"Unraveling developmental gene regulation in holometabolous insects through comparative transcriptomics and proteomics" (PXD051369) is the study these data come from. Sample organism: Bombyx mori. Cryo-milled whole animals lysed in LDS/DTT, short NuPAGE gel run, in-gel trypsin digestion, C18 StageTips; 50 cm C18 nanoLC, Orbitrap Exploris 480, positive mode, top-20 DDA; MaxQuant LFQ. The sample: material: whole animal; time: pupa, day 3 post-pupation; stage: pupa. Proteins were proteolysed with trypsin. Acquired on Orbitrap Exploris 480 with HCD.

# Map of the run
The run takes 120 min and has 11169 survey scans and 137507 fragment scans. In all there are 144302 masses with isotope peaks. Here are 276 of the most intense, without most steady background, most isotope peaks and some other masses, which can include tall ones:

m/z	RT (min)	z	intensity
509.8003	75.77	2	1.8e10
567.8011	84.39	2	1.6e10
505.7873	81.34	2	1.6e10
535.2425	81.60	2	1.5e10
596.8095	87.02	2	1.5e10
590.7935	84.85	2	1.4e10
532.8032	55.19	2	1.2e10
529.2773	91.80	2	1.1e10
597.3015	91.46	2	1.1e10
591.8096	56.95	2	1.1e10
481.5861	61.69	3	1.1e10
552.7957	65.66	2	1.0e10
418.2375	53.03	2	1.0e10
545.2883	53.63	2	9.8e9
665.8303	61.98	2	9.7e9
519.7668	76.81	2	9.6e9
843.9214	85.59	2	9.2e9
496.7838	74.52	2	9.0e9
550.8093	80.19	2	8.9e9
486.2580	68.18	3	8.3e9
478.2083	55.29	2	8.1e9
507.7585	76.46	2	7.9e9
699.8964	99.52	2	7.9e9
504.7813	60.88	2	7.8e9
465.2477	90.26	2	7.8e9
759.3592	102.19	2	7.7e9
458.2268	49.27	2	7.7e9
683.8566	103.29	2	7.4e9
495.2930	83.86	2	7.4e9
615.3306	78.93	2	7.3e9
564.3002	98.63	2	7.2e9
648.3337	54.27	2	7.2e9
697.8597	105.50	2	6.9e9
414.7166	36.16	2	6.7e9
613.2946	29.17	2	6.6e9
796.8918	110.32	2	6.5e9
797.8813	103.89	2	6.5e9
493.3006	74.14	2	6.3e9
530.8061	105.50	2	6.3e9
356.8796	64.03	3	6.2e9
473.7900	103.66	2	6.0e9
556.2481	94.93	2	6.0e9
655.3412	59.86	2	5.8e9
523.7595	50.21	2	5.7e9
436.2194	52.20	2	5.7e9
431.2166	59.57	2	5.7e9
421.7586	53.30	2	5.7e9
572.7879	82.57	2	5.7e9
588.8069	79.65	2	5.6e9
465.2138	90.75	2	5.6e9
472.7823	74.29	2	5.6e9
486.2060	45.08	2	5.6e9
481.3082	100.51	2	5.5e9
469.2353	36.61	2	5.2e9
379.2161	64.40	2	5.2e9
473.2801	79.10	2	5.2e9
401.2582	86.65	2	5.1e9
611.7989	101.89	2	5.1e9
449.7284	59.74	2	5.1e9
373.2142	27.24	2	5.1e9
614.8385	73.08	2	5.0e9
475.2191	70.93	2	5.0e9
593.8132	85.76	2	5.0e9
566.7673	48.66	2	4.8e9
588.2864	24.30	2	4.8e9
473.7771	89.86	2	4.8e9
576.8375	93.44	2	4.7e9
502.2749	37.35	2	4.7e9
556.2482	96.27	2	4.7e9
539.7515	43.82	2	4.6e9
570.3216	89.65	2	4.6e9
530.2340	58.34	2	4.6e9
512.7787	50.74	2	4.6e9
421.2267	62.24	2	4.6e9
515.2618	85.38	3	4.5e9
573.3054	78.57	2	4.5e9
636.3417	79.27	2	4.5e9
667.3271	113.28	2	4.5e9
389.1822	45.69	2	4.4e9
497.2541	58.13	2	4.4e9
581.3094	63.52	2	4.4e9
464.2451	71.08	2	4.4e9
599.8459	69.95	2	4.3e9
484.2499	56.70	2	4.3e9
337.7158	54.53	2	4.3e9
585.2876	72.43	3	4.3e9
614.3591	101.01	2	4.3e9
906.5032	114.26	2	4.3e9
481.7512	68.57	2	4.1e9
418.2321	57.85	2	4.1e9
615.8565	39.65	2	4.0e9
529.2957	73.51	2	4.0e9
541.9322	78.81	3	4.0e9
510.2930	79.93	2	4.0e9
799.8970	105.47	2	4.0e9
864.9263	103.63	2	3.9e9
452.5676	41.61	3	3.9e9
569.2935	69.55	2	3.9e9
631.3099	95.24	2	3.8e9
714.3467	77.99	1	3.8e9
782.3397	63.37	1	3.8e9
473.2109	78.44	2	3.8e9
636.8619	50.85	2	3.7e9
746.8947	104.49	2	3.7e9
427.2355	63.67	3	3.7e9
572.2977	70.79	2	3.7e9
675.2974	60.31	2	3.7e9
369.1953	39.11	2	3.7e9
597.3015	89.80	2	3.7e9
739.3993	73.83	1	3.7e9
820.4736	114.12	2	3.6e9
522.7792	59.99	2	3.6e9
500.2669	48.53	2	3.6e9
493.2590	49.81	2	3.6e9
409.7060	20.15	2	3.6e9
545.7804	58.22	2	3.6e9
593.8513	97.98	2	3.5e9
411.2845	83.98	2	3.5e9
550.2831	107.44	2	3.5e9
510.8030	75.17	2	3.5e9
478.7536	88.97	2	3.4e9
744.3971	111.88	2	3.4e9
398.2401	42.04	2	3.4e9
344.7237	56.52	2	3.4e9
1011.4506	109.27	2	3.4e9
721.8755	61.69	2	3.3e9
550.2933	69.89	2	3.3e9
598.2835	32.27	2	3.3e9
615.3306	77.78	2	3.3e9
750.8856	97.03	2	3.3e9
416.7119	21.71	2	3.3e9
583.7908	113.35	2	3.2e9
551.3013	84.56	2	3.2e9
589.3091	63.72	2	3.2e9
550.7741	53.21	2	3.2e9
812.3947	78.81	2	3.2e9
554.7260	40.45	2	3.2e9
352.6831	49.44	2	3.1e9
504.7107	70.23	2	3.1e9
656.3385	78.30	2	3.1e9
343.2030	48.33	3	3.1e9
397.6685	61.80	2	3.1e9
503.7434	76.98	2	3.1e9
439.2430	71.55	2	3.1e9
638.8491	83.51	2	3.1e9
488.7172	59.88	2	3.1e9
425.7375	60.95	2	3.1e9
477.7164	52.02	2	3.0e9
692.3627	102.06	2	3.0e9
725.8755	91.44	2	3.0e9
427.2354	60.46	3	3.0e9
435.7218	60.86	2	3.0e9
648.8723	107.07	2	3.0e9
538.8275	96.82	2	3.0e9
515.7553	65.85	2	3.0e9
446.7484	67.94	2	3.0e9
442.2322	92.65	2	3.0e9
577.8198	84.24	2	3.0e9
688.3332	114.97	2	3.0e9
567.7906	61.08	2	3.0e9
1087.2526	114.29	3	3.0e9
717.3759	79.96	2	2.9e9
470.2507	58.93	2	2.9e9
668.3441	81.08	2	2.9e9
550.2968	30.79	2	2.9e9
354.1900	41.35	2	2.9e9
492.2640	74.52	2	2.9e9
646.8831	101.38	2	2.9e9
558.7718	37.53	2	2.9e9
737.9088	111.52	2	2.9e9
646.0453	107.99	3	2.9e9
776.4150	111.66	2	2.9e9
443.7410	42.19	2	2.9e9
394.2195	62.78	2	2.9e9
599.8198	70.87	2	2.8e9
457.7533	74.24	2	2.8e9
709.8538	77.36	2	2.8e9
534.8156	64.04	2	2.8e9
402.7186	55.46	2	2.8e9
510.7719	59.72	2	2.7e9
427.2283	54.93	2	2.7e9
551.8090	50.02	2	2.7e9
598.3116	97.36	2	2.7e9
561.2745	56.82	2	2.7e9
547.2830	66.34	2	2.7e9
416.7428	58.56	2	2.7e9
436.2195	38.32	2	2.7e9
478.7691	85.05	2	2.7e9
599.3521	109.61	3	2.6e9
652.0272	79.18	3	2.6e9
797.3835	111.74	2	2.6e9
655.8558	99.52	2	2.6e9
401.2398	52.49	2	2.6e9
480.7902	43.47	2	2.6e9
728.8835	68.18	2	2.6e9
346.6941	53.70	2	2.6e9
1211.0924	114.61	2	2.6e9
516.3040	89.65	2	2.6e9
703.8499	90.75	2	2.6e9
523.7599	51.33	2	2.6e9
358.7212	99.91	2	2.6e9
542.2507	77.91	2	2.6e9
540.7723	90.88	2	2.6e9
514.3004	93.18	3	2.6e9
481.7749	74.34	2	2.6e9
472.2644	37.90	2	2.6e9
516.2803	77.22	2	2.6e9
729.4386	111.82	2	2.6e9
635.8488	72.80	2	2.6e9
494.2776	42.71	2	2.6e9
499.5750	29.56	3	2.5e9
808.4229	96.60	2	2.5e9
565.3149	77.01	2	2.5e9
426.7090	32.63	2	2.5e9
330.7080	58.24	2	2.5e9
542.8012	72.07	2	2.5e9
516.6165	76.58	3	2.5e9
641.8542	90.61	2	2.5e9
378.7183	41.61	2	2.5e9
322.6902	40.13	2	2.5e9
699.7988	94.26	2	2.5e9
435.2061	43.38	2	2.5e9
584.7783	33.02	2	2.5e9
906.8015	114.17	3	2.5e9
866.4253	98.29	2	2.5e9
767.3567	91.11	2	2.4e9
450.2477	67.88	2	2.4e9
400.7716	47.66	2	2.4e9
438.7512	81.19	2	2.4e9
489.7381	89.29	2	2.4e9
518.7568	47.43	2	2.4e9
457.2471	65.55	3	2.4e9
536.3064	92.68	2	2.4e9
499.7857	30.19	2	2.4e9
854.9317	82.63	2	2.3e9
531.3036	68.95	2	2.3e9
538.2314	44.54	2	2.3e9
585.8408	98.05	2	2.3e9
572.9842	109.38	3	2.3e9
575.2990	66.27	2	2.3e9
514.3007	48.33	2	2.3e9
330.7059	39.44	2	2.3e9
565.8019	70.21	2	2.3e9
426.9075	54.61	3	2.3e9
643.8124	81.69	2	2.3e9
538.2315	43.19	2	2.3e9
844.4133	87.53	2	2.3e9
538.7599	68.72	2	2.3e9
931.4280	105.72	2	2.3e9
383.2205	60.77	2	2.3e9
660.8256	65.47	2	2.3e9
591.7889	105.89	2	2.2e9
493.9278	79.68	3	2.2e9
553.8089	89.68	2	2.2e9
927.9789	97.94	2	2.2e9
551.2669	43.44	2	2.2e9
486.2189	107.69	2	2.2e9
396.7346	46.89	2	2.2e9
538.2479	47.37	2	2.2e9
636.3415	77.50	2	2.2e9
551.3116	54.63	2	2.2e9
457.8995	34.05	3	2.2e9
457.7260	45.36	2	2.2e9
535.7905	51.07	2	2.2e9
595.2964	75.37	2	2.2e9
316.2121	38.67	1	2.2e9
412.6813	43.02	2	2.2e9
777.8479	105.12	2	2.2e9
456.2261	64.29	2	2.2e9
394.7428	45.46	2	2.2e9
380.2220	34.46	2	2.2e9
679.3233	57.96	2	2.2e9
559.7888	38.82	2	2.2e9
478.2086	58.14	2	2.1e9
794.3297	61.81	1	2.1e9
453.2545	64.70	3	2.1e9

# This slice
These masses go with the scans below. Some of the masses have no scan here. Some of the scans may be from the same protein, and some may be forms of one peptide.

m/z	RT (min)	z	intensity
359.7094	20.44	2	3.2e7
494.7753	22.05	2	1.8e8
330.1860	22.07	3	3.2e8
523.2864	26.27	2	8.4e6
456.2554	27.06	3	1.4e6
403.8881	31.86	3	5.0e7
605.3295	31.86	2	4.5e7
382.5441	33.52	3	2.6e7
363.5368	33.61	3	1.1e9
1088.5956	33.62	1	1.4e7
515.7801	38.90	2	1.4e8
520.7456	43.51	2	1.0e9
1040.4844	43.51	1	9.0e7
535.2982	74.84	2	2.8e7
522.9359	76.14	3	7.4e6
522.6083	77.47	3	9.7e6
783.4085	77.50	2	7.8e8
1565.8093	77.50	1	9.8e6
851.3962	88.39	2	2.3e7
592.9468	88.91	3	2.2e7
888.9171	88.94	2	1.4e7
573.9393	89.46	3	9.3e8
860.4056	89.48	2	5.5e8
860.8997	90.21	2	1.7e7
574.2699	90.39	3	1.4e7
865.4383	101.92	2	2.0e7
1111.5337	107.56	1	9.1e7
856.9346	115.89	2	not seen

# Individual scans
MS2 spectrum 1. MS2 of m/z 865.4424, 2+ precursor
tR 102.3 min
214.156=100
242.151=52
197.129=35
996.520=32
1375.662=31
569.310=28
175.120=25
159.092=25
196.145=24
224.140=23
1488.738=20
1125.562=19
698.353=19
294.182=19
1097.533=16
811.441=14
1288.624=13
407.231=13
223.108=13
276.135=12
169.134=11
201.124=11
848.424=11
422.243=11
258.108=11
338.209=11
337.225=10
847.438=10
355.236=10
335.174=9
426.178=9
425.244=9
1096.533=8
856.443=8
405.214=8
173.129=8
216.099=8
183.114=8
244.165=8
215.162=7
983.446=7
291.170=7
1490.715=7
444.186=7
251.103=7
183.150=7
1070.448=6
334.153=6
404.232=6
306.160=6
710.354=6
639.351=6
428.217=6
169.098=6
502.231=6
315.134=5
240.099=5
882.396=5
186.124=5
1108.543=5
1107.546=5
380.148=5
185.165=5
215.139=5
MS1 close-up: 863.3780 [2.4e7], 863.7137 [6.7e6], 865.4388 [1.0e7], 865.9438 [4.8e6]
Fragment ions: 294.182 is y2, 422.243 is y3, 569.310 is y4, 698.353 is y5, 811.441 is y6, 996.520 is y8, 1125.562 is y9, 1288.624 is y10, 1375.662 is y11, 1488.738 is y12, 242.151 is b2, 355.236 is b3, 404.232 is y3-18, 405.214 is y3-17, 1107.546 is y9-18, 1108.543 is y9-17, 224.140 is b2-18, 337.225 is b3-18, 338.209 is b3-17, 425.244 is b4-17, 214.156 is a2, 856.443 is parent-18^2+, 173.129 is internal IS-28, 183.114 is internal IS-18, 201.124 is internal IS, 223.108 is internal SY-28, 251.103 is internal SY, 276.135 is internal FQ, 380.148 is internal SYE, 428.217 is internal EGQL
Suggested sequence: QIISYEGQLEFQFK
Match confidence: 0.99

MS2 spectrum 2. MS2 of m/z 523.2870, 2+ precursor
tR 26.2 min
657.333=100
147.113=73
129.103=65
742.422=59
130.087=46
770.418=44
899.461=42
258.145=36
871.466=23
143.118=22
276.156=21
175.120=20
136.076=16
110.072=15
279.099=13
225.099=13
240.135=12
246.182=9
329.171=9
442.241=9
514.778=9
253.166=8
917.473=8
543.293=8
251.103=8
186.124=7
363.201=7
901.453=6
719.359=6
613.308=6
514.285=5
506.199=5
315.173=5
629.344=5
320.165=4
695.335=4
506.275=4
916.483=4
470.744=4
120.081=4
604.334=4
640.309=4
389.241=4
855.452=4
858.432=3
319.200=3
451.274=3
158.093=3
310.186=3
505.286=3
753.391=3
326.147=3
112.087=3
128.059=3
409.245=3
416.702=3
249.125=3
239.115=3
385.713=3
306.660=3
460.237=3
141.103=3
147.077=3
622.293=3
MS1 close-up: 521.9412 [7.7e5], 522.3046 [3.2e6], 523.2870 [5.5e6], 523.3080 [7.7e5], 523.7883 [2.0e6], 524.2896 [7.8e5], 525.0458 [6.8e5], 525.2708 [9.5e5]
Fragment ions: 147.113 is y1, 276.156 is y2, 389.241 is y3, 604.334 is y5, 719.359 is y6, 442.241 is b3, 543.293 is b4, 657.333 is b5, 329.171 is b5^2+, 770.418 is b6, 385.713 is b6^2+, 899.461 is b7, 129.103 is y1-18, 130.087 is y1-17, 258.145 is y2-18, 858.432 is y7-17, 310.186 is b2-17, 640.309 is b5-17, 320.165 is b5-18^2+, 753.391 is b6-17, 143.118 is a1, 742.422 is a6, 871.466 is a7, 514.285 is parent-18^2+, 514.778 is parent-17^2+, 112.087 is R-17 immonium
Suggested sequence: (cam)-IRDTNIEK
Match confidence: 0.70

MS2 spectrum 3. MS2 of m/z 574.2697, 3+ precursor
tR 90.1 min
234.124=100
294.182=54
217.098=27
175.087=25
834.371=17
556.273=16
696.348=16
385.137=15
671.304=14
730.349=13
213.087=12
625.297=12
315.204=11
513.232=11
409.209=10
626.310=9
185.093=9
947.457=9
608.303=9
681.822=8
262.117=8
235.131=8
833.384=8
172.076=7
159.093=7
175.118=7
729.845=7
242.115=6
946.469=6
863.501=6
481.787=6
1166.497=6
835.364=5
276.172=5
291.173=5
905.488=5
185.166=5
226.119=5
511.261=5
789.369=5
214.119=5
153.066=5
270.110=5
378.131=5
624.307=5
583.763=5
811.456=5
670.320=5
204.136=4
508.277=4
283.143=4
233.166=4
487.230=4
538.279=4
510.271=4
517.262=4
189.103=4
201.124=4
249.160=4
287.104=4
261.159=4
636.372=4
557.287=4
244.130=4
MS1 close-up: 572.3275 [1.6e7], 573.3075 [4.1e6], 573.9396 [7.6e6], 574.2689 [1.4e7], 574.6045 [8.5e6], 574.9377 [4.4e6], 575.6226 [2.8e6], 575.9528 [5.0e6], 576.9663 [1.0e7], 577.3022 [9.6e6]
Fragment ions: 294.182 is y2, 409.209 is y3, 556.273 is y4, 671.304 is y5, 834.371 is y6, 947.457 is y7, 538.279 is y8^2+, 624.307 is y10^2+, 681.822 is y11^2+, 730.349 is y12^2+, 487.230 is y12^3+, 262.117 is b2, 276.172 is y2-18, 234.124 is a2, 185.093 is internal PD-28, 213.087 is internal PD, 244.130 is internal DK, 270.110 is internal PDG, 378.131 is internal N(deam)FD, 385.137 is internal PDGD, 513.232 is internal PDGDK
Suggested sequence: NFPDGDKLYN(deam)FDFK
Match confidence: 0.98

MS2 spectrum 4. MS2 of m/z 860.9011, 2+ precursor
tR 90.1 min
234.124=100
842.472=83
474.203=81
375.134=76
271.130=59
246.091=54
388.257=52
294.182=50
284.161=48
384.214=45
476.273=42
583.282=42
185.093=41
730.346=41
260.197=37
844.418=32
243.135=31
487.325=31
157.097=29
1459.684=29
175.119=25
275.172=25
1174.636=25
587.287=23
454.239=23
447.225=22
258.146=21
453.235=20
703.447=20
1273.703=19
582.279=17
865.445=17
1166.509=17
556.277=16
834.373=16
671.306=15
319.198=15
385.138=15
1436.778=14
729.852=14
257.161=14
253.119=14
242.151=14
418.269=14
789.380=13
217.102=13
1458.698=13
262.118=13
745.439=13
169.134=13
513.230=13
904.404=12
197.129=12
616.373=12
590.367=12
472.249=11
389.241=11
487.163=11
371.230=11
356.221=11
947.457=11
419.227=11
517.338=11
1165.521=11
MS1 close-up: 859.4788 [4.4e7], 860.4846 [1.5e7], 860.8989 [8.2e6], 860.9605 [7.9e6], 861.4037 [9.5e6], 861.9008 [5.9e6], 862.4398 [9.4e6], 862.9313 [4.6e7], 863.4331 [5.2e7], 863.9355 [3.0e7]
The same neutral mass as scan 3, at another charge and at about the same time. The peaks in common include scan 3's b2, y2, y4, y5, y6, y7 and y12^2+.
Fragment ions: 294.182 is y2, 556.277 is y4, 671.306 is y5, 834.373 is y6, 947.457 is y7, 1459.684 is y12, 730.346 is y12^2+, 262.118 is b2, 474.203 is b4, 1165.521 is b10, 587.287 is y9-17^2+, 234.124 is a2, 385.138 is internal PDGD, 513.230 is internal PDGDK
Suggested sequence: NFPDGDKLYN(deam)FDFK
Match confidence: 0.99

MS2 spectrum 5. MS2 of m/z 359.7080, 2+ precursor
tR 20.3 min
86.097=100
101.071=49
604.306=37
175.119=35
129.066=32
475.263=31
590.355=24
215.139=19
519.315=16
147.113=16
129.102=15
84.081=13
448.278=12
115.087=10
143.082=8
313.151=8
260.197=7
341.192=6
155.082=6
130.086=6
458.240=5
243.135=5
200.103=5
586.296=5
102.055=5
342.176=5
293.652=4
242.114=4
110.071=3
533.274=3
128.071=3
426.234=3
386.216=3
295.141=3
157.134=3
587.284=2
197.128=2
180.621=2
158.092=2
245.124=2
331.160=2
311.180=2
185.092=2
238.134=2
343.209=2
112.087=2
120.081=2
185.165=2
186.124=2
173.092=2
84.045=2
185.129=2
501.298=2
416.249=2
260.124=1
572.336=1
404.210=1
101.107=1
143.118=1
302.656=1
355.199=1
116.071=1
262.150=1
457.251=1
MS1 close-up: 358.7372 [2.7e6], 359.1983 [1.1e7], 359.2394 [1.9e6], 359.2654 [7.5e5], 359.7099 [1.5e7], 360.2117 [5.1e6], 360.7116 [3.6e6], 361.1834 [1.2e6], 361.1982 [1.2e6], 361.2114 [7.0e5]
Fragment ions: 147.113 is y1, 260.197 is y2, 448.278 is y4, 519.315 is y5, 590.355 is y6, 129.066 is b2, 200.103 is b3, 129.102 is y1-18, 130.086 is y1-17, 501.298 is y5-18, 572.336 is y6-18, 101.071 is a2, 115.087 is internal AA-28, 143.082 is internal AA, 197.128 is internal TI-18, 215.139 is internal TI, 242.114 is internal AST-18, 260.124 is internal AST, 331.160 is internal AAST, 84.081 is K-17 immonium, 86.097 is L/I immonium, 101.107 is K immonium
Suggested sequence: GAAASTIK
Match confidence: 0.80

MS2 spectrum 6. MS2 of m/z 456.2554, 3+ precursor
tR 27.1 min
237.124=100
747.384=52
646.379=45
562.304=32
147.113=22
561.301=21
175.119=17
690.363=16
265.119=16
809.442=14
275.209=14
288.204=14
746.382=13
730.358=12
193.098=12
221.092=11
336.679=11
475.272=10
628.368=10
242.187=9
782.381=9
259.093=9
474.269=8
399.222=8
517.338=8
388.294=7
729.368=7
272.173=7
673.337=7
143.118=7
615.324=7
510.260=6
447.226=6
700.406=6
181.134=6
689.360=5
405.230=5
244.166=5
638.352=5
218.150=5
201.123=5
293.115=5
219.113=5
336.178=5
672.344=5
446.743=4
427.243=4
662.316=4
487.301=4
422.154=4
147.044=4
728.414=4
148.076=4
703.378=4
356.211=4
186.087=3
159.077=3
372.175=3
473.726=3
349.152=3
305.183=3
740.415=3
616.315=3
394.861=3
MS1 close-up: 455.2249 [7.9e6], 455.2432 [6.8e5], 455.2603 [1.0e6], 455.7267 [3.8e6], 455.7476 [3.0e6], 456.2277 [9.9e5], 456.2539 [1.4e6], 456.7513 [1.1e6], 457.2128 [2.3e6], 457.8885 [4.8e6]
Fragment ions: 147.113 is y1, 218.150 is y2, 510.260 is y4, 638.352 is y5, 427.243 is b5, 615.324 is b7, 728.414 is b8, 201.123 is y2-17
Suggested sequence: RGAAASTIKYEAK via the M+1 peak
Match confidence: 0.75

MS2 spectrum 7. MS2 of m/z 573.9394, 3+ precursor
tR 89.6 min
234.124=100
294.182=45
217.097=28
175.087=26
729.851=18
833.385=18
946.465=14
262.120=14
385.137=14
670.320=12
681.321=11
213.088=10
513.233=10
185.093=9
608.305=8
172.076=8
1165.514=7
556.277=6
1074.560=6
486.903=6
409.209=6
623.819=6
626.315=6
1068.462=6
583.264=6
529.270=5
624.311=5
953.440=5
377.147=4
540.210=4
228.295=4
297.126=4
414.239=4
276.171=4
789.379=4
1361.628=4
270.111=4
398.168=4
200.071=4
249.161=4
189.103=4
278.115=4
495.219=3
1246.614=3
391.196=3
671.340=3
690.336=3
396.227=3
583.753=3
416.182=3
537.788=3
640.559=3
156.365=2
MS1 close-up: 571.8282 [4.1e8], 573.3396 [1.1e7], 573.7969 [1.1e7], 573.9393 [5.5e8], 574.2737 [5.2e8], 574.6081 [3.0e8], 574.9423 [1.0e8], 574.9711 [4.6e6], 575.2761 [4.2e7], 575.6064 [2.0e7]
Relative to scan 3, the neutral mass is about 0.99 Da lighter. Shared peaks include scan 3's b2, y2, y3 and y4. Shifted by that mass, divided by the ion's charge: scan 3's y5 to 670.320, y6 to 833.385, y7 to 946.465, y8^2+ to 537.788, y11^2+ to 681.321.
Fragment ions: 294.182 is y2, 409.209 is y3, 556.277 is y4, 670.320 is y5, 833.385 is y6, 946.465 is y7, 1074.560 is y8, 537.788 is y8^2+, 1246.614 is y10, 1361.628 is y11, 681.321 is y11^2+, 729.851 is y12^2+, 486.903 is y12^3+, 262.120 is b2, 276.171 is y2-18, 391.196 is y3-18, 529.270 is y8-17^2+, 234.124 is a2, 185.093 is internal PD-28, 213.088 is internal PD, 270.111 is internal PDG, 278.115 is internal YN, 377.147 is internal NFD, 385.137 is internal PDGD, 414.239 is internal GDKL, 513.233 is internal PDGDK, 540.210 is internal YNFD, 626.315 is internal PDGDKL
Suggested sequence: NFPDGDKLYNFDFK
Match confidence: 0.99

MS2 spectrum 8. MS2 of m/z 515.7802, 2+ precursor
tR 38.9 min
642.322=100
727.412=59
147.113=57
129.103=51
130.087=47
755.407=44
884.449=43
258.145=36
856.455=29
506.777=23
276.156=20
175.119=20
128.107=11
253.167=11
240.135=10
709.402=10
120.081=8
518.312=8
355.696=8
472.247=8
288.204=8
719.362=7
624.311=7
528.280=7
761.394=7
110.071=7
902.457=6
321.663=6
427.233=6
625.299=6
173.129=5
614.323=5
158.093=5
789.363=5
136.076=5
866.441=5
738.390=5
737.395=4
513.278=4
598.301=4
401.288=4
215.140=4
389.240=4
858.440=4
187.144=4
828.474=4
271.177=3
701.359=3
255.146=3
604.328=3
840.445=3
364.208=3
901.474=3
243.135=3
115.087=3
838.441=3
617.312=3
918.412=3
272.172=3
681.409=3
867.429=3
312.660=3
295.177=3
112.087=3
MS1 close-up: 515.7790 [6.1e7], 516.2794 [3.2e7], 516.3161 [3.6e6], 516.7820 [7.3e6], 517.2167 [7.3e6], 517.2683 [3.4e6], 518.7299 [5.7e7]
Fragment ions: 147.113 is y1, 276.156 is y2, 389.240 is y3, 604.328 is y5, 719.362 is y6, 427.233 is b3, 528.280 is b4, 642.322 is b5, 321.663 is b5^2+, 755.407 is b6, 884.449 is b7, 129.103 is y1-18, 130.087 is y1-17, 258.145 is y2-18, 858.440 is y7-17, 295.177 is b2-17, 624.311 is b5-18, 625.299 is b5-17, 312.660 is b5-18^2+, 737.395 is b6-18, 866.441 is b7-18, 867.429 is b7-17, 128.107 is a1, 614.323 is a5, 727.412 is a6, 856.455 is a7, 506.777 is parent-18^2+, 215.140 is internal IE-28, 243.135 is internal IE, 112.087 is R-17 immonium
Suggested sequence: (ac)-IRDTNIEK
Match confidence: 0.90

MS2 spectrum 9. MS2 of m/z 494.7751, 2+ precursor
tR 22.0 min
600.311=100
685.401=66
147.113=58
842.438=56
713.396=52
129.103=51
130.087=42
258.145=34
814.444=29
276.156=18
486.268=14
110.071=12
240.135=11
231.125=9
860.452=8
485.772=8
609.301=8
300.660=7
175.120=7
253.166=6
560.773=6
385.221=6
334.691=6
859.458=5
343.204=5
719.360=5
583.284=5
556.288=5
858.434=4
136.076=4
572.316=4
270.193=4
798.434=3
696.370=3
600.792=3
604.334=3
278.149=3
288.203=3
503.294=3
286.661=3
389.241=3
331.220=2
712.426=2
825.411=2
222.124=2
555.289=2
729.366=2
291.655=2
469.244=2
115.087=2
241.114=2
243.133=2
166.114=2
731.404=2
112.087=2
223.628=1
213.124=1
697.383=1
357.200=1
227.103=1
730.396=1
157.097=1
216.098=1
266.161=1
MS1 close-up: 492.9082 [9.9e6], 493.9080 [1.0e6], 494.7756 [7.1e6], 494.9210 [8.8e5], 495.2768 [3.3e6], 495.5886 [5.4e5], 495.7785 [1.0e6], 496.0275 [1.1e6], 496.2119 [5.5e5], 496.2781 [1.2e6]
Relative to scan 8, the neutral mass is about 42.01 Da lighter. Recurring here: scan 8's y1, y2, y3, y5 and y6. Shifted by that mass, divided by the ion's charge: that scan's b3 to 385.221, b4 to 486.268, b5 to 600.311, b5^2+ to 300.660, b6 to 713.396.
Fragment ions: 147.113 is y1, 276.156 is y2, 389.241 is y3, 604.334 is y5, 719.360 is y6, 270.193 is b2, 385.221 is b3, 486.268 is b4, 600.311 is b5, 300.660 is b5^2+, 713.396 is b6, 357.200 is b6^2+, 842.438 is b7, 129.103 is y1-18, 130.087 is y1-17, 258.145 is y2-18, 858.434 is y7-17, 253.166 is b2-17, 469.244 is b4-17, 583.284 is b5-17, 291.655 is b5-18^2+, 696.370 is b6-17, 825.411 is b7-17, 572.316 is a5, 685.401 is a6, 814.444 is a7, 485.772 is parent-18^2+, 216.098 is internal TN, 243.133 is internal IE, 112.087 is R-17 immonium
Suggested sequence: IRDTNIEK
Match confidence: 0.99

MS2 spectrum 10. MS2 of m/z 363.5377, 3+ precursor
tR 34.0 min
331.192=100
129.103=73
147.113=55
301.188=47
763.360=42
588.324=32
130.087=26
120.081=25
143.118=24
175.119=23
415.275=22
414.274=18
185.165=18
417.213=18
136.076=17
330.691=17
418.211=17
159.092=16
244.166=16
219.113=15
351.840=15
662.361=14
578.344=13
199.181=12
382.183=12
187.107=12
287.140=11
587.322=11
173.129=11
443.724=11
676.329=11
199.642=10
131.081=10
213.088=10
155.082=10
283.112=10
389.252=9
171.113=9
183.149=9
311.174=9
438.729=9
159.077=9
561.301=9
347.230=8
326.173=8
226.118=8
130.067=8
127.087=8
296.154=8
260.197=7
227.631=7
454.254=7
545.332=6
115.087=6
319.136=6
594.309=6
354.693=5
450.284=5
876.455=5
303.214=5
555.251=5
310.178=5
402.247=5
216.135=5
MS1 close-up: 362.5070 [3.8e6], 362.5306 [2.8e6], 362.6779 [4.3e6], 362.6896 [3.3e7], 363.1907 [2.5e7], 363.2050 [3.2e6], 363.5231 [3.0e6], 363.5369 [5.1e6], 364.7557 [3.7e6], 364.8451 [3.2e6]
Fragment ions: 175.119 is y1, 303.214 is y2, 561.301 is y4, 676.329 is y5, 763.360 is y6, 382.183 is y6^2+, 438.729 is y7^2+, 185.165 is a2
Suggested sequence: VLISDEEKR
Match confidence: 0.90

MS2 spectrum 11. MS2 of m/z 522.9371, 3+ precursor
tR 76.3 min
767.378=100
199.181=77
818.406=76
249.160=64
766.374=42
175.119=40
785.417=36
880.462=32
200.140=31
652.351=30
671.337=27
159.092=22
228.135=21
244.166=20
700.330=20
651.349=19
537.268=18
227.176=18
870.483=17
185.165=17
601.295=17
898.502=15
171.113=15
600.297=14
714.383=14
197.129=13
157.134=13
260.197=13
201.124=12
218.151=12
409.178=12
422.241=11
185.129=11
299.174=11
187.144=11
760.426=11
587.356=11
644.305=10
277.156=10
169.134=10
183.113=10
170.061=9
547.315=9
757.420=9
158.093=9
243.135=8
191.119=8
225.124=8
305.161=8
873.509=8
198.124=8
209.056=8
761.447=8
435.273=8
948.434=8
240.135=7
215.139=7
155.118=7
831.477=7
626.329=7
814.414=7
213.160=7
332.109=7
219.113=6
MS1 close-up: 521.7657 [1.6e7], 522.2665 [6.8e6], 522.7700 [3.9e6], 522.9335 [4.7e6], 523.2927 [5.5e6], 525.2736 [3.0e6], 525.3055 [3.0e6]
Fragment ions: 218.151 is y2, 183.113 is y3^2+, 422.241 is y4, 537.268 is y5, 700.330 is y6, 228.135 is b2, 299.174 is b3, 626.329 is b6, 201.124 is y2-17, 200.140 is a2
Suggested sequence: NIAVNNAGLYN(deam)GFAK
Match confidence: 0.45

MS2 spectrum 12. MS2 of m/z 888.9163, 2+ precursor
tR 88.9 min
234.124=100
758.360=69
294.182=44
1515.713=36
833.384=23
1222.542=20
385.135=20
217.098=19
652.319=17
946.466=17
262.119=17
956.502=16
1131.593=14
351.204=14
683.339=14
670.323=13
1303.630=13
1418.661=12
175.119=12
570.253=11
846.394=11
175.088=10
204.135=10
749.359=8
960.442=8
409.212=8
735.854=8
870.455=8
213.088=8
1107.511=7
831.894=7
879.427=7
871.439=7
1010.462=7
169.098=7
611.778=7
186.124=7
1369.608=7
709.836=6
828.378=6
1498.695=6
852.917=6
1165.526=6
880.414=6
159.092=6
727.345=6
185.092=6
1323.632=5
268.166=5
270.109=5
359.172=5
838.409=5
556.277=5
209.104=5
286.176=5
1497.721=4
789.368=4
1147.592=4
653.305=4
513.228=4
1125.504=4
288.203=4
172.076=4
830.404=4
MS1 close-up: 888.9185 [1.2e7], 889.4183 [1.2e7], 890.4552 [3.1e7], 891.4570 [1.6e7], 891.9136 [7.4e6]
Relative to scan 7, the neutral mass is about 57.02 Da heavier. Shared peaks include that scan's b2, y2, y3, y4, y5, y6 and y7. Moved by the same mass, divided by the ion's charge: scan 7's y8 to 1131.593, y10 to 1303.630, y11 to 1418.661, y11^2+ to 709.836, y12^2+ to 758.360.
Fragment ions: 294.182 is y2, 409.212 is y3, 556.277 is y4, 670.323 is y5, 833.384 is y6, 946.466 is y7, 1131.593 is y8, 1303.630 is y10, 652.319 is y10^2+, 1418.661 is y11, 709.836 is y11^2+, 1515.713 is y12, 758.360 is y12^2+, 831.894 is y13^2+, 262.119 is b2, 359.172 is b3, 1107.511 is b9, 1498.695 is y12-17, 749.359 is y12-18^2+, 234.124 is a2, 185.092 is internal PD-28, 213.088 is internal PD, 270.109 is internal PDG, 385.135 is internal PDGD, 570.253 is internal PDGDK(cam), 683.339 is internal PDGDK(cam)L
Suggested sequence: NFPDGDK(cam)LYNFDFK
Match confidence: 0.75

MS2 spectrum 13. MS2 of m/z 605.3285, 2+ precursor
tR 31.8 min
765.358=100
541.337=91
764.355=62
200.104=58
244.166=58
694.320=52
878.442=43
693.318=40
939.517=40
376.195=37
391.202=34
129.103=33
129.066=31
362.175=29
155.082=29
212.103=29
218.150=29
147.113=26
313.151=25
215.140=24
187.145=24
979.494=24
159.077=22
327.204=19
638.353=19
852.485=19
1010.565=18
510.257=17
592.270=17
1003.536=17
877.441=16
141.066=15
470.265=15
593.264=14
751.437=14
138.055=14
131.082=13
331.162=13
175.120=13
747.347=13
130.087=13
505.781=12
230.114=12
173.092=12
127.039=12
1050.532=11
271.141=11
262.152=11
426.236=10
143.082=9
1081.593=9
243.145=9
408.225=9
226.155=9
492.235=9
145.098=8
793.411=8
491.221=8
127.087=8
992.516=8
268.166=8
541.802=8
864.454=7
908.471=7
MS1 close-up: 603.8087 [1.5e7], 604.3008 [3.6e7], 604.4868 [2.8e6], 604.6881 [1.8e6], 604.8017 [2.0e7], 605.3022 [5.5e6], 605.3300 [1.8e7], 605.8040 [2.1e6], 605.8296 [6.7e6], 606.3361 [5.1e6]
Fragment ions: 147.113 is y1, 218.150 is y2, 510.257 is y4, 638.353 is y5, 751.437 is y6, 852.485 is y7, 939.517 is y8, 470.265 is y8^2+, 505.781 is y9^2+, 1081.593 is y10, 129.066 is b2, 200.104 is b3, 271.141 is b4, 992.516 is b10, 129.103 is y1-18, 130.087 is y1-17, 243.145 is a4
Suggested sequence: GAAASTIKYEAK
Match confidence: 0.99
Probably co-isolated: GTATLATTDGSGR [z=2] - 159.077 is b2, 175.120 is y1, 230.114 is b3, 331.162 is b4, 376.195 is y4, 491.221 is y5, 592.270 is y6, 693.318 is y7, 764.355 is y8, 877.441 is y9

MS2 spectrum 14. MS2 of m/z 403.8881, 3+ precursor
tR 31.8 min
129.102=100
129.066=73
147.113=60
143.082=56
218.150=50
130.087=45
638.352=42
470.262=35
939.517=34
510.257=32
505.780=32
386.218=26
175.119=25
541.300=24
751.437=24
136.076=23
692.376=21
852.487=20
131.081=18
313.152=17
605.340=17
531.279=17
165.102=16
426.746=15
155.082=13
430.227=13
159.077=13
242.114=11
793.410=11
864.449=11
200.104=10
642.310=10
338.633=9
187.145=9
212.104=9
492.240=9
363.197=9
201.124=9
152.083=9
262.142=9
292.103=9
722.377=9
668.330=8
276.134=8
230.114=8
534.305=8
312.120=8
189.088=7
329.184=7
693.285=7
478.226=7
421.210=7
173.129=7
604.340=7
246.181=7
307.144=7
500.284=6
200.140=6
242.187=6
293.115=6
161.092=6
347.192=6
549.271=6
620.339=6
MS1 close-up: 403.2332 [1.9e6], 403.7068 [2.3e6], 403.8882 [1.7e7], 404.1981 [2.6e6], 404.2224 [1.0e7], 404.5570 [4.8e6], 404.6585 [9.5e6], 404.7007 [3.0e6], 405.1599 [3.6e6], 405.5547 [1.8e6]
Same neutral mass as scan 13, in a different charge state and at about the same time. Recurring here: that scan's y2, y4, y5, y6, y7, y8, y8^2+ and y9^2+.
Fragment ions: 147.113 is y1, 218.150 is y2, 347.192 is y3, 510.257 is y4, 638.352 is y5, 751.437 is y6, 852.487 is y7, 426.746 is y7^2+, 939.517 is y8, 470.262 is y8^2+, 505.780 is y9^2+, 541.300 is y10^2+, 129.066 is b2, 200.104 is b3, 129.102 is y1-18, 130.087 is y1-17, 200.140 is y2-18, 201.124 is y2-17, 329.184 is y3-18, 620.339 is y5-18, 131.081 is internal AS-28, 143.082 is internal AA, 159.077 is internal AS, 161.092 is internal ST-28, 189.088 is internal ST, 212.104 is internal AAS-18, 230.114 is internal AAS, 242.187 is internal IK, 293.115 is internal YE, 421.210 is internal KYE, 136.076 is Y immonium
Suggested sequence: GAAASTIKYEAK
Match confidence: 0.99

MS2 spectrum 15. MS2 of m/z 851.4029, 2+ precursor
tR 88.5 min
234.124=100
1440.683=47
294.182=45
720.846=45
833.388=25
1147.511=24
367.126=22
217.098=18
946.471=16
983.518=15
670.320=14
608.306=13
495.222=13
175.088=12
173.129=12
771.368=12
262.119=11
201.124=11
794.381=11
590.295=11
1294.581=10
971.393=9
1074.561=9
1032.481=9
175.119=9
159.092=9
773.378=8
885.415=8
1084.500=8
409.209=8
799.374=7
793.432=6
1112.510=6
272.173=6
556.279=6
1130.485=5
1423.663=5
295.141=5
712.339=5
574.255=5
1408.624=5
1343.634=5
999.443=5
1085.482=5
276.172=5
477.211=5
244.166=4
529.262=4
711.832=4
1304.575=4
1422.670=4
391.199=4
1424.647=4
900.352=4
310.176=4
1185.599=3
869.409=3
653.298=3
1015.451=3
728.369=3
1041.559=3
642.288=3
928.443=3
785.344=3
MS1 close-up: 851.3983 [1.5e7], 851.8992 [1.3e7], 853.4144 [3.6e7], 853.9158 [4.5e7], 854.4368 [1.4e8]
Fragment ions: 294.182 is y2, 409.209 is y3, 556.279 is y4, 670.320 is y5, 833.388 is y6, 946.471 is y7, 1074.561 is y8, 1343.634 is y11, 1440.683 is y12, 720.846 is y12^2+, 794.381 is y13^2+, 262.119 is b2, 869.409 is b8, 1032.481 is b9, 1408.624 is b12, 276.172 is y2-18, 391.199 is y3-18, 653.298 is y5-17, 1422.670 is y12-18, 1423.663 is y12-17, 712.339 is y12-17^2+, 1015.451 is b9-17, 234.124 is a2, 367.126 is internal PD(-h2o)GD, 495.222 is internal PD(-h2o)GDK, 608.306 is internal PD(-h2o)GDKL
Suggested sequence: NFPD(-h2o)GDKLYNFDFK
Match confidence: 0.45
Runners-up: NFPDGD(-h2o)KLYNFDFK - 0.45

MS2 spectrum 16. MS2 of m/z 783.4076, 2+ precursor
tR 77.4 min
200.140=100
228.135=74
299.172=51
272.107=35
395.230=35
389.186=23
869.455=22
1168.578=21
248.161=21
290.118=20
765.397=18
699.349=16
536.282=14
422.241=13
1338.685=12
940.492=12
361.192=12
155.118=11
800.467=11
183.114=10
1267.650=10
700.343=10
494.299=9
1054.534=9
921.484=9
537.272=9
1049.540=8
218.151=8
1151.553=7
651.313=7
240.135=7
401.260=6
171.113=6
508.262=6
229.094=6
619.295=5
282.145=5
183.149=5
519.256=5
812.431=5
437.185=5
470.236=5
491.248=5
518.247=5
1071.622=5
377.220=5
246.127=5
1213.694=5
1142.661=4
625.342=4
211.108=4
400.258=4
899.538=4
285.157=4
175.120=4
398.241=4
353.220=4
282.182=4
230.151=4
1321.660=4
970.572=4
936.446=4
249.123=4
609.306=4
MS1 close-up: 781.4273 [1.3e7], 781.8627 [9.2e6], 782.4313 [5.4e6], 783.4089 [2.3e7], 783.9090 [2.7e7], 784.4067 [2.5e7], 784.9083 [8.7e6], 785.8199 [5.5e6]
Fragment ions: 218.151 is y2, 422.241 is y4, 536.282 is y5, 699.349 is y6, 812.431 is y7, 869.455 is y8, 940.492 is y9, 1054.534 is y10, 1168.578 is y11, 1267.650 is y12, 1338.685 is y13, 228.135 is b2, 299.172 is b3, 398.241 is b4, 519.256 is y5-17, 1151.553 is y11-17, 1321.660 is y13-17, 211.108 is b2-17, 282.145 is b3-17, 609.306 is b6-17, 200.140 is a2, 171.113 is internal AV, 229.094 is internal NN, 285.157 is internal AVN
Suggested sequence: NIAVNNAGLYNGFAK
Match confidence: 0.99

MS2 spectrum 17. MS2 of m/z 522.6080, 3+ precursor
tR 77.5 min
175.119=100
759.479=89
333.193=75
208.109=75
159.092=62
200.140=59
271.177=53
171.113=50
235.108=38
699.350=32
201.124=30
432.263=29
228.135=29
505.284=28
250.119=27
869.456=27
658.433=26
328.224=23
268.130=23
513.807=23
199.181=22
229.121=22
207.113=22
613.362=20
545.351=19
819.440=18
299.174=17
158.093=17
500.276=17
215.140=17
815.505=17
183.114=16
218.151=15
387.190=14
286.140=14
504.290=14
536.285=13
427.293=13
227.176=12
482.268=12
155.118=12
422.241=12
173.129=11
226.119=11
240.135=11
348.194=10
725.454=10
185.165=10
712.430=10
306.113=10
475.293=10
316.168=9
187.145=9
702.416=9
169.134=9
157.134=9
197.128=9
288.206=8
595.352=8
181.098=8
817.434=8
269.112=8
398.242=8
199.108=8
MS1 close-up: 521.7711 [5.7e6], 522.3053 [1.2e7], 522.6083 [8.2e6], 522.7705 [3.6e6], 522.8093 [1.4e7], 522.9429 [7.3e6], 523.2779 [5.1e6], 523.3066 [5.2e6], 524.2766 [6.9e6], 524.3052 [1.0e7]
Same neutral mass as scan 16, in a different charge state and at about the same time. The peaks in common include scan 16's b2, b3, b4, y2, y4, y5, y6 and y8.
Fragment ions: 218.151 is y2, 183.114 is y3^2+, 422.241 is y4, 536.285 is y5, 699.350 is y6, 869.456 is y8, 228.135 is b2, 299.174 is b3, 398.242 is b4, 201.124 is y2-17, 348.194 is y3-17, 200.140 is a2, 271.177 is a3
Suggested sequence: NIAVNNAGLYNGFAK
Match confidence: 0.99

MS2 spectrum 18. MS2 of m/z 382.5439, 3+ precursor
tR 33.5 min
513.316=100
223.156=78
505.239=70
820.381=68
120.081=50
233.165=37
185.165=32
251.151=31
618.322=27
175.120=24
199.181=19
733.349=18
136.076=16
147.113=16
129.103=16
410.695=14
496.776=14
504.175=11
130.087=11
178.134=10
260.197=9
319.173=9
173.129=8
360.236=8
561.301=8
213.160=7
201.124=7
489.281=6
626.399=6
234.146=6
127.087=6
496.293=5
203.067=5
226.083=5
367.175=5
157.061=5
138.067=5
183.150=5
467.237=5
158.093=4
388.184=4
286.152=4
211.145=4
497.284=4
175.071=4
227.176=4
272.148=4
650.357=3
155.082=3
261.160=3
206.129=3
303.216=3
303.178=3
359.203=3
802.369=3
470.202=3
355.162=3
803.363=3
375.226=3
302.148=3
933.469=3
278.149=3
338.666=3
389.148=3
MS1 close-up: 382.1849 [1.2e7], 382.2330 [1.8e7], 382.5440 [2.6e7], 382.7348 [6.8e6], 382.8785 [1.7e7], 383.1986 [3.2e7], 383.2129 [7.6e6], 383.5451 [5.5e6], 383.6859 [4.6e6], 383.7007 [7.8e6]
Compared with scan 10, the neutral mass is about 57.02 Da heavier. Recurring here: scan 10's y1. Shifted by that mass, divided by the ion's charge: that scan's y2 to 360.236, y4 to 618.322, y5 to 733.349, y6 to 820.381, y6^2+ to 410.695.
Fragment ions: 175.120 is y1, 360.236 is y2, 489.281 is y3, 618.322 is y4, 733.349 is y5, 367.175 is y5^2+, 820.381 is y6, 410.695 is y6^2+, 933.469 is y7, 467.237 is y7^2+, 213.160 is b2, 158.093 is y1-17, 802.369 is y6-18, 185.165 is a2
Suggested sequence: VLISDEEK(cam)R
Match confidence: 0.70

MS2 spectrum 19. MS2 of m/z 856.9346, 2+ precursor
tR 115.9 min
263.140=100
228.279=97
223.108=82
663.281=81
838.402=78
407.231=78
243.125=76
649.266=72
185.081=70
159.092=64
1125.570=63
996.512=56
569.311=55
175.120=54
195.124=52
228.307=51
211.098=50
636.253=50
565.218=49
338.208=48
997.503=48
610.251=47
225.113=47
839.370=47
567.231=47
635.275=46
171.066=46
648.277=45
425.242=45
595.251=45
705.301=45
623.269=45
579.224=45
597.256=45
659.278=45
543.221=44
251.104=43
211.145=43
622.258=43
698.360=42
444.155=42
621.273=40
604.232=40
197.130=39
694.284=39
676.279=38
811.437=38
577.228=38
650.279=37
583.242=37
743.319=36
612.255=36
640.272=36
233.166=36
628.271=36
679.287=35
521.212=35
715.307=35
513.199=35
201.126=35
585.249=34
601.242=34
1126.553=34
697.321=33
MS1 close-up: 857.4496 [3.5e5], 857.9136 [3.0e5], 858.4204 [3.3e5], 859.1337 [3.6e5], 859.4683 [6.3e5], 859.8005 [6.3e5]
Against scan 1, the neutral mass is about 17.02 Da lighter. The peaks in common include scan 1's y4, y5, y6, y8 and y9.
Fragment ions: 569.311 is y4, 698.360 is y5, 811.437 is y6, 996.512 is y8, 1125.570 is y9, 338.208 is b3, 425.242 is b4, 407.231 is b4-18, 997.503 is b9-18, 1126.553 is b10-18, 197.130 is a2
Suggested sequence: (pyro)-QIISYEGQLEFQFK
Match confidence: 0.99

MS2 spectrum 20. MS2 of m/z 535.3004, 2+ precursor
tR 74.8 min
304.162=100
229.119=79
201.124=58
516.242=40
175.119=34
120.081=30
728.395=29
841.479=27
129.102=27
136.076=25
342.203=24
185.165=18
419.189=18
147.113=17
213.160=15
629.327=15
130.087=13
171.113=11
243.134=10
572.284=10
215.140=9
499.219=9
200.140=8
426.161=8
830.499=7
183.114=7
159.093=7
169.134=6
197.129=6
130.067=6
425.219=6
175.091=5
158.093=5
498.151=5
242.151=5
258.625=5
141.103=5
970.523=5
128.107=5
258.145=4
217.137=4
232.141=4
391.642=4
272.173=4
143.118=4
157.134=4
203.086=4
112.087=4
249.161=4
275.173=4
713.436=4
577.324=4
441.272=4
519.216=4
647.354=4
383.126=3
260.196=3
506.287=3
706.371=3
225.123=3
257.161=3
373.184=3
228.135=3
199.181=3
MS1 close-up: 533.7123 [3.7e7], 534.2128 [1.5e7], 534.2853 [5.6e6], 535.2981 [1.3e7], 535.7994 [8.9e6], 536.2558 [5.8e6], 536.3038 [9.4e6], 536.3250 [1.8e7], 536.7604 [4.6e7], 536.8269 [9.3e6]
Fragment ions: 175.119 is y1, 304.162 is y2, 419.189 is y3, 516.242 is y4, 258.625 is y4^2+, 629.327 is y5, 728.395 is y6, 841.479 is y7, 970.523 is y8, 229.119 is b2, 342.203 is b3, 441.272 is b4, 158.093 is y1-17, 499.219 is y4-17, 201.124 is a2, 185.165 is internal IV-28, 213.160 is internal IV, 215.140 is internal EI-28, 225.123 is internal EI-18, 243.134 is internal EI, 112.087 is R-17 immonium
Suggested sequence: VEIVLPN(deam)ER
Match confidence: 0.99

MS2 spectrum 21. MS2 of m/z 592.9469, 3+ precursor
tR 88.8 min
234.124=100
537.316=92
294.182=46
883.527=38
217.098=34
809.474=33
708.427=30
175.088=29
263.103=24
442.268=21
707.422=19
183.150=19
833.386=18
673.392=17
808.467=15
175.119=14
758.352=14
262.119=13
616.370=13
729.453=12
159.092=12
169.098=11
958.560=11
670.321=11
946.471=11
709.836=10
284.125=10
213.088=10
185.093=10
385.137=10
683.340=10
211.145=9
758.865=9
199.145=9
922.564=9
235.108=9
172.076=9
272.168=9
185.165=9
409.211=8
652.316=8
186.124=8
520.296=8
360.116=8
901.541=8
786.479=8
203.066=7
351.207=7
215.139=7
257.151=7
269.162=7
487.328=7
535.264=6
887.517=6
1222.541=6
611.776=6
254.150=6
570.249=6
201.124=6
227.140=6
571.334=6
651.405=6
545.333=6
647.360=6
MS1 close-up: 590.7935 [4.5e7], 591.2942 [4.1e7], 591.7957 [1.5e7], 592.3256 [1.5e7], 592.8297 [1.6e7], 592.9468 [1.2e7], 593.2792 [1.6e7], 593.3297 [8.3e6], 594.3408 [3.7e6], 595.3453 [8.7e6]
Compared with scan 7, the neutral mass is about 57.02 Da heavier. The peaks in common include scan 7's b2, y2, y3, y5, y6 and y7. Moved by the same mass, divided by the ion's charge: scan 7's y11^2+ to 709.836.
Fragment ions: 294.182 is y2, 409.211 is y3, 670.321 is y5, 833.386 is y6, 946.471 is y7, 652.316 is y10^2+, 709.836 is y11^2+, 262.119 is b2, 234.124 is a2, 385.137 is internal PDGD, 683.340 is internal PDGDK(cam)L
Suggested sequence: NFPDGDK(cam)LYNFDFK
Match confidence: 0.65
Runners-up: NFPDGD(cam)KLYNFDFK - 0.05

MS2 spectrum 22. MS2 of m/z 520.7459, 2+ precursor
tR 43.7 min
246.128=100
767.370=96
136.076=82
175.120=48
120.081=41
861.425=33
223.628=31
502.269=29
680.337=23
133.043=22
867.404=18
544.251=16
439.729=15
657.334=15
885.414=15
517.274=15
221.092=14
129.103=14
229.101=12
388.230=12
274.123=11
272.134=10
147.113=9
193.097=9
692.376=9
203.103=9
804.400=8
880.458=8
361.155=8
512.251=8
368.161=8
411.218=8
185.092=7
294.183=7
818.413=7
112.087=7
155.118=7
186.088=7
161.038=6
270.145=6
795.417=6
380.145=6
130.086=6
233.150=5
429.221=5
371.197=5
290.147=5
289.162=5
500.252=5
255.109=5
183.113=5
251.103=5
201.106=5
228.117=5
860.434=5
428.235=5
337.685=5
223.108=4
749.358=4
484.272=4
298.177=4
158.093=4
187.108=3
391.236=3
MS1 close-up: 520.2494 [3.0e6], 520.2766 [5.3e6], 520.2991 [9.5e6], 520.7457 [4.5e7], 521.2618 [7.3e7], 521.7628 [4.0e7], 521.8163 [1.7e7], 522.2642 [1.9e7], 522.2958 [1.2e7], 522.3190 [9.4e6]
Fragment ions: 175.120 is y1, 289.162 is y2, 388.230 is y3, 517.274 is y4, 680.337 is y5, 767.370 is y6, 880.458 is y7, 274.123 is b2, 361.155 is b3, 158.093 is y1-17, 272.134 is y2-17, 500.252 is y4-17, 749.358 is y6-18, 133.043 is a1, 246.128 is a2, 223.108 is internal SY-28, 251.103 is internal SY, 380.145 is internal SYE, 112.087 is R-17 immonium, 136.076 is Y immonium
Suggested sequence: C(cam)LSYEVNR
Match confidence: 0.99

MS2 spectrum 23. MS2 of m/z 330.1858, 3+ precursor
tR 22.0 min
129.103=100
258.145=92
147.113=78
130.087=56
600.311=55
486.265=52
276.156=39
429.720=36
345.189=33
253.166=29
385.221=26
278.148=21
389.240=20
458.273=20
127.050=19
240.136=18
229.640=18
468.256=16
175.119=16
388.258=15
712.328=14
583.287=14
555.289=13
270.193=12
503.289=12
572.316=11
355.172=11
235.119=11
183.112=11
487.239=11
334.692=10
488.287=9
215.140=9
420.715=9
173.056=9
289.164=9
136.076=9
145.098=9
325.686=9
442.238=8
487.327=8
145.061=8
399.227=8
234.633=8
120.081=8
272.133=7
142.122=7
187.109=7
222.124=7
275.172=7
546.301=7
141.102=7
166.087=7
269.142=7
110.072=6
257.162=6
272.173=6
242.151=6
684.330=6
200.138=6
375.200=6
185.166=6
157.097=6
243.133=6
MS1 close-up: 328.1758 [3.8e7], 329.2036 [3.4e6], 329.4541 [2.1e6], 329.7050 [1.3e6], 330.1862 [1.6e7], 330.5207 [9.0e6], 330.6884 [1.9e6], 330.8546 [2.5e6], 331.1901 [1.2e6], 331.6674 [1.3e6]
Same neutral mass as scan 9, in a different charge state and at about the same time. The peaks in common include scan 9's b2, b3, b4, b5, y1, y2 and y3.
Fragment ions: 147.113 is y1, 276.156 is y2, 389.240 is y3, 270.193 is b2, 385.221 is b3, 486.265 is b4, 600.311 is b5, 129.103 is y1-18, 130.087 is y1-17, 258.145 is y2-18, 429.720 is y7-17^2+, 253.166 is b2-17, 468.256 is b4-18, 234.633 is b4-18^2+, 583.287 is b5-17, 458.273 is a4, 572.316 is a5, 215.140 is internal IE-28, 243.133 is internal IE
Suggested sequence: IRDTNIEK
Match confidence: 0.99

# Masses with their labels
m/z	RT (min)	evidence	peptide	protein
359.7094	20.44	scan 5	GAAASTIK (uncertain)	Apolipophorins (A0A8R2AHC4), if the peptide is right
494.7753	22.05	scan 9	IRDTNIEK	Apolipophorins (A0A8R2AHC4)
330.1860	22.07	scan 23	IRDTNIEK	Apolipophorins (A0A8R2AHC4)
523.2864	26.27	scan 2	(cam)-IRDTNIEK (uncertain)	Apolipophorins (A0A8R2AHC4), if the peptide is right
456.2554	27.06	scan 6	RGAAASTIKYEAK via the M+1 peak (uncertain)	Apolipophorins (A0A8R2AHC4), if the peptide is right
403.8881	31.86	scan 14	GAAASTIKYEAK	Apolipophorins (A0A8R2AHC4)
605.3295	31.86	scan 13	GAAASTIKYEAK	Apolipophorins (A0A8R2AHC4)
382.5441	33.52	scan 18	VLISDEEK(cam)R (uncertain)	Apolipophorins (A0A8R2AHC4), if the peptide is right
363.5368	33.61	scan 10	VLISDEEKR	Apolipophorins (A0A8R2AHC4)
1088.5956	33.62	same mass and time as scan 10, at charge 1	VLISDEEKR	Apolipophorins (A0A8R2AHC4)
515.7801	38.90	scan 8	(ac)-IRDTNIEK	Apolipophorins (A0A8R2AHC4)
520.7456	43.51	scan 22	C(cam)LSYEVNR	Apolipophorins (A0A8R2AHC4)
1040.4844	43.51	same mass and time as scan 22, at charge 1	C(cam)LSYEVNR	Apolipophorins (A0A8R2AHC4)
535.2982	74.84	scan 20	VEIVLPN(deam)ER	Apolipophorins (A0A8R2AHC4)
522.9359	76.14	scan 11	NIAVNNAGLYN(deam)GFAK (only a guess)	Apolipophorins (A0A8R2AHC4), if the peptide is right
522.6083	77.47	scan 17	NIAVNNAGLYNGFAK	Apolipophorins (A0A8R2AHC4)
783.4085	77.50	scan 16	NIAVNNAGLYNGFAK	Apolipophorins (A0A8R2AHC4)
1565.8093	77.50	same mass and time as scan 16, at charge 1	NIAVNNAGLYNGFAK	Apolipophorins (A0A8R2AHC4)
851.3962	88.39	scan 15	NFPD(-h2o)GDKLYNFDFK (site uncertain)	Apolipophorins (A0A8R2AHC4)
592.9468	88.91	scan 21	NFPDGDK(cam)LYNFDFK (uncertain)	Apolipophorins (A0A8R2AHC4), if the peptide is right
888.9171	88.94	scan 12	NFPDGDK(cam)LYNFDFK (uncertain)	Apolipophorins (A0A8R2AHC4), if the peptide is right
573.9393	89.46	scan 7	NFPDGDKLYNFDFK	Apolipophorins (A0A8R2AHC4)
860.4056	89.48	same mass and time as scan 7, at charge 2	NFPDGDKLYNFDFK	Apolipophorins (A0A8R2AHC4)
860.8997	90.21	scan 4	NFPDGDKLYN(deam)FDFK	Apolipophorins (A0A8R2AHC4)
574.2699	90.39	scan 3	NFPDGDKLYN(deam)FDFK	Apolipophorins (A0A8R2AHC4)
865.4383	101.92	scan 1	QIISYEGQLEFQFK	Apolipophorins (A0A8R2AHC4)
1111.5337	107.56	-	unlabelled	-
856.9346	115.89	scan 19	(pyro)-QIISYEGQLEFQFK	Apolipophorins (A0A8R2AHC4)

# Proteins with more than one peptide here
- Scans 1, 3, 4, 7, 8, 9, 10, 13, 14, 15, 16, 17, 19, 20, 22 and 23: 8 peptides of Apolipophorins (A0A8R2AHC4). These scans cover residues 1537-1611 and 1627-1640 of its 3317 residues. Scans 2, 5, 6, 11, 12, 18 and 21 may belong here too.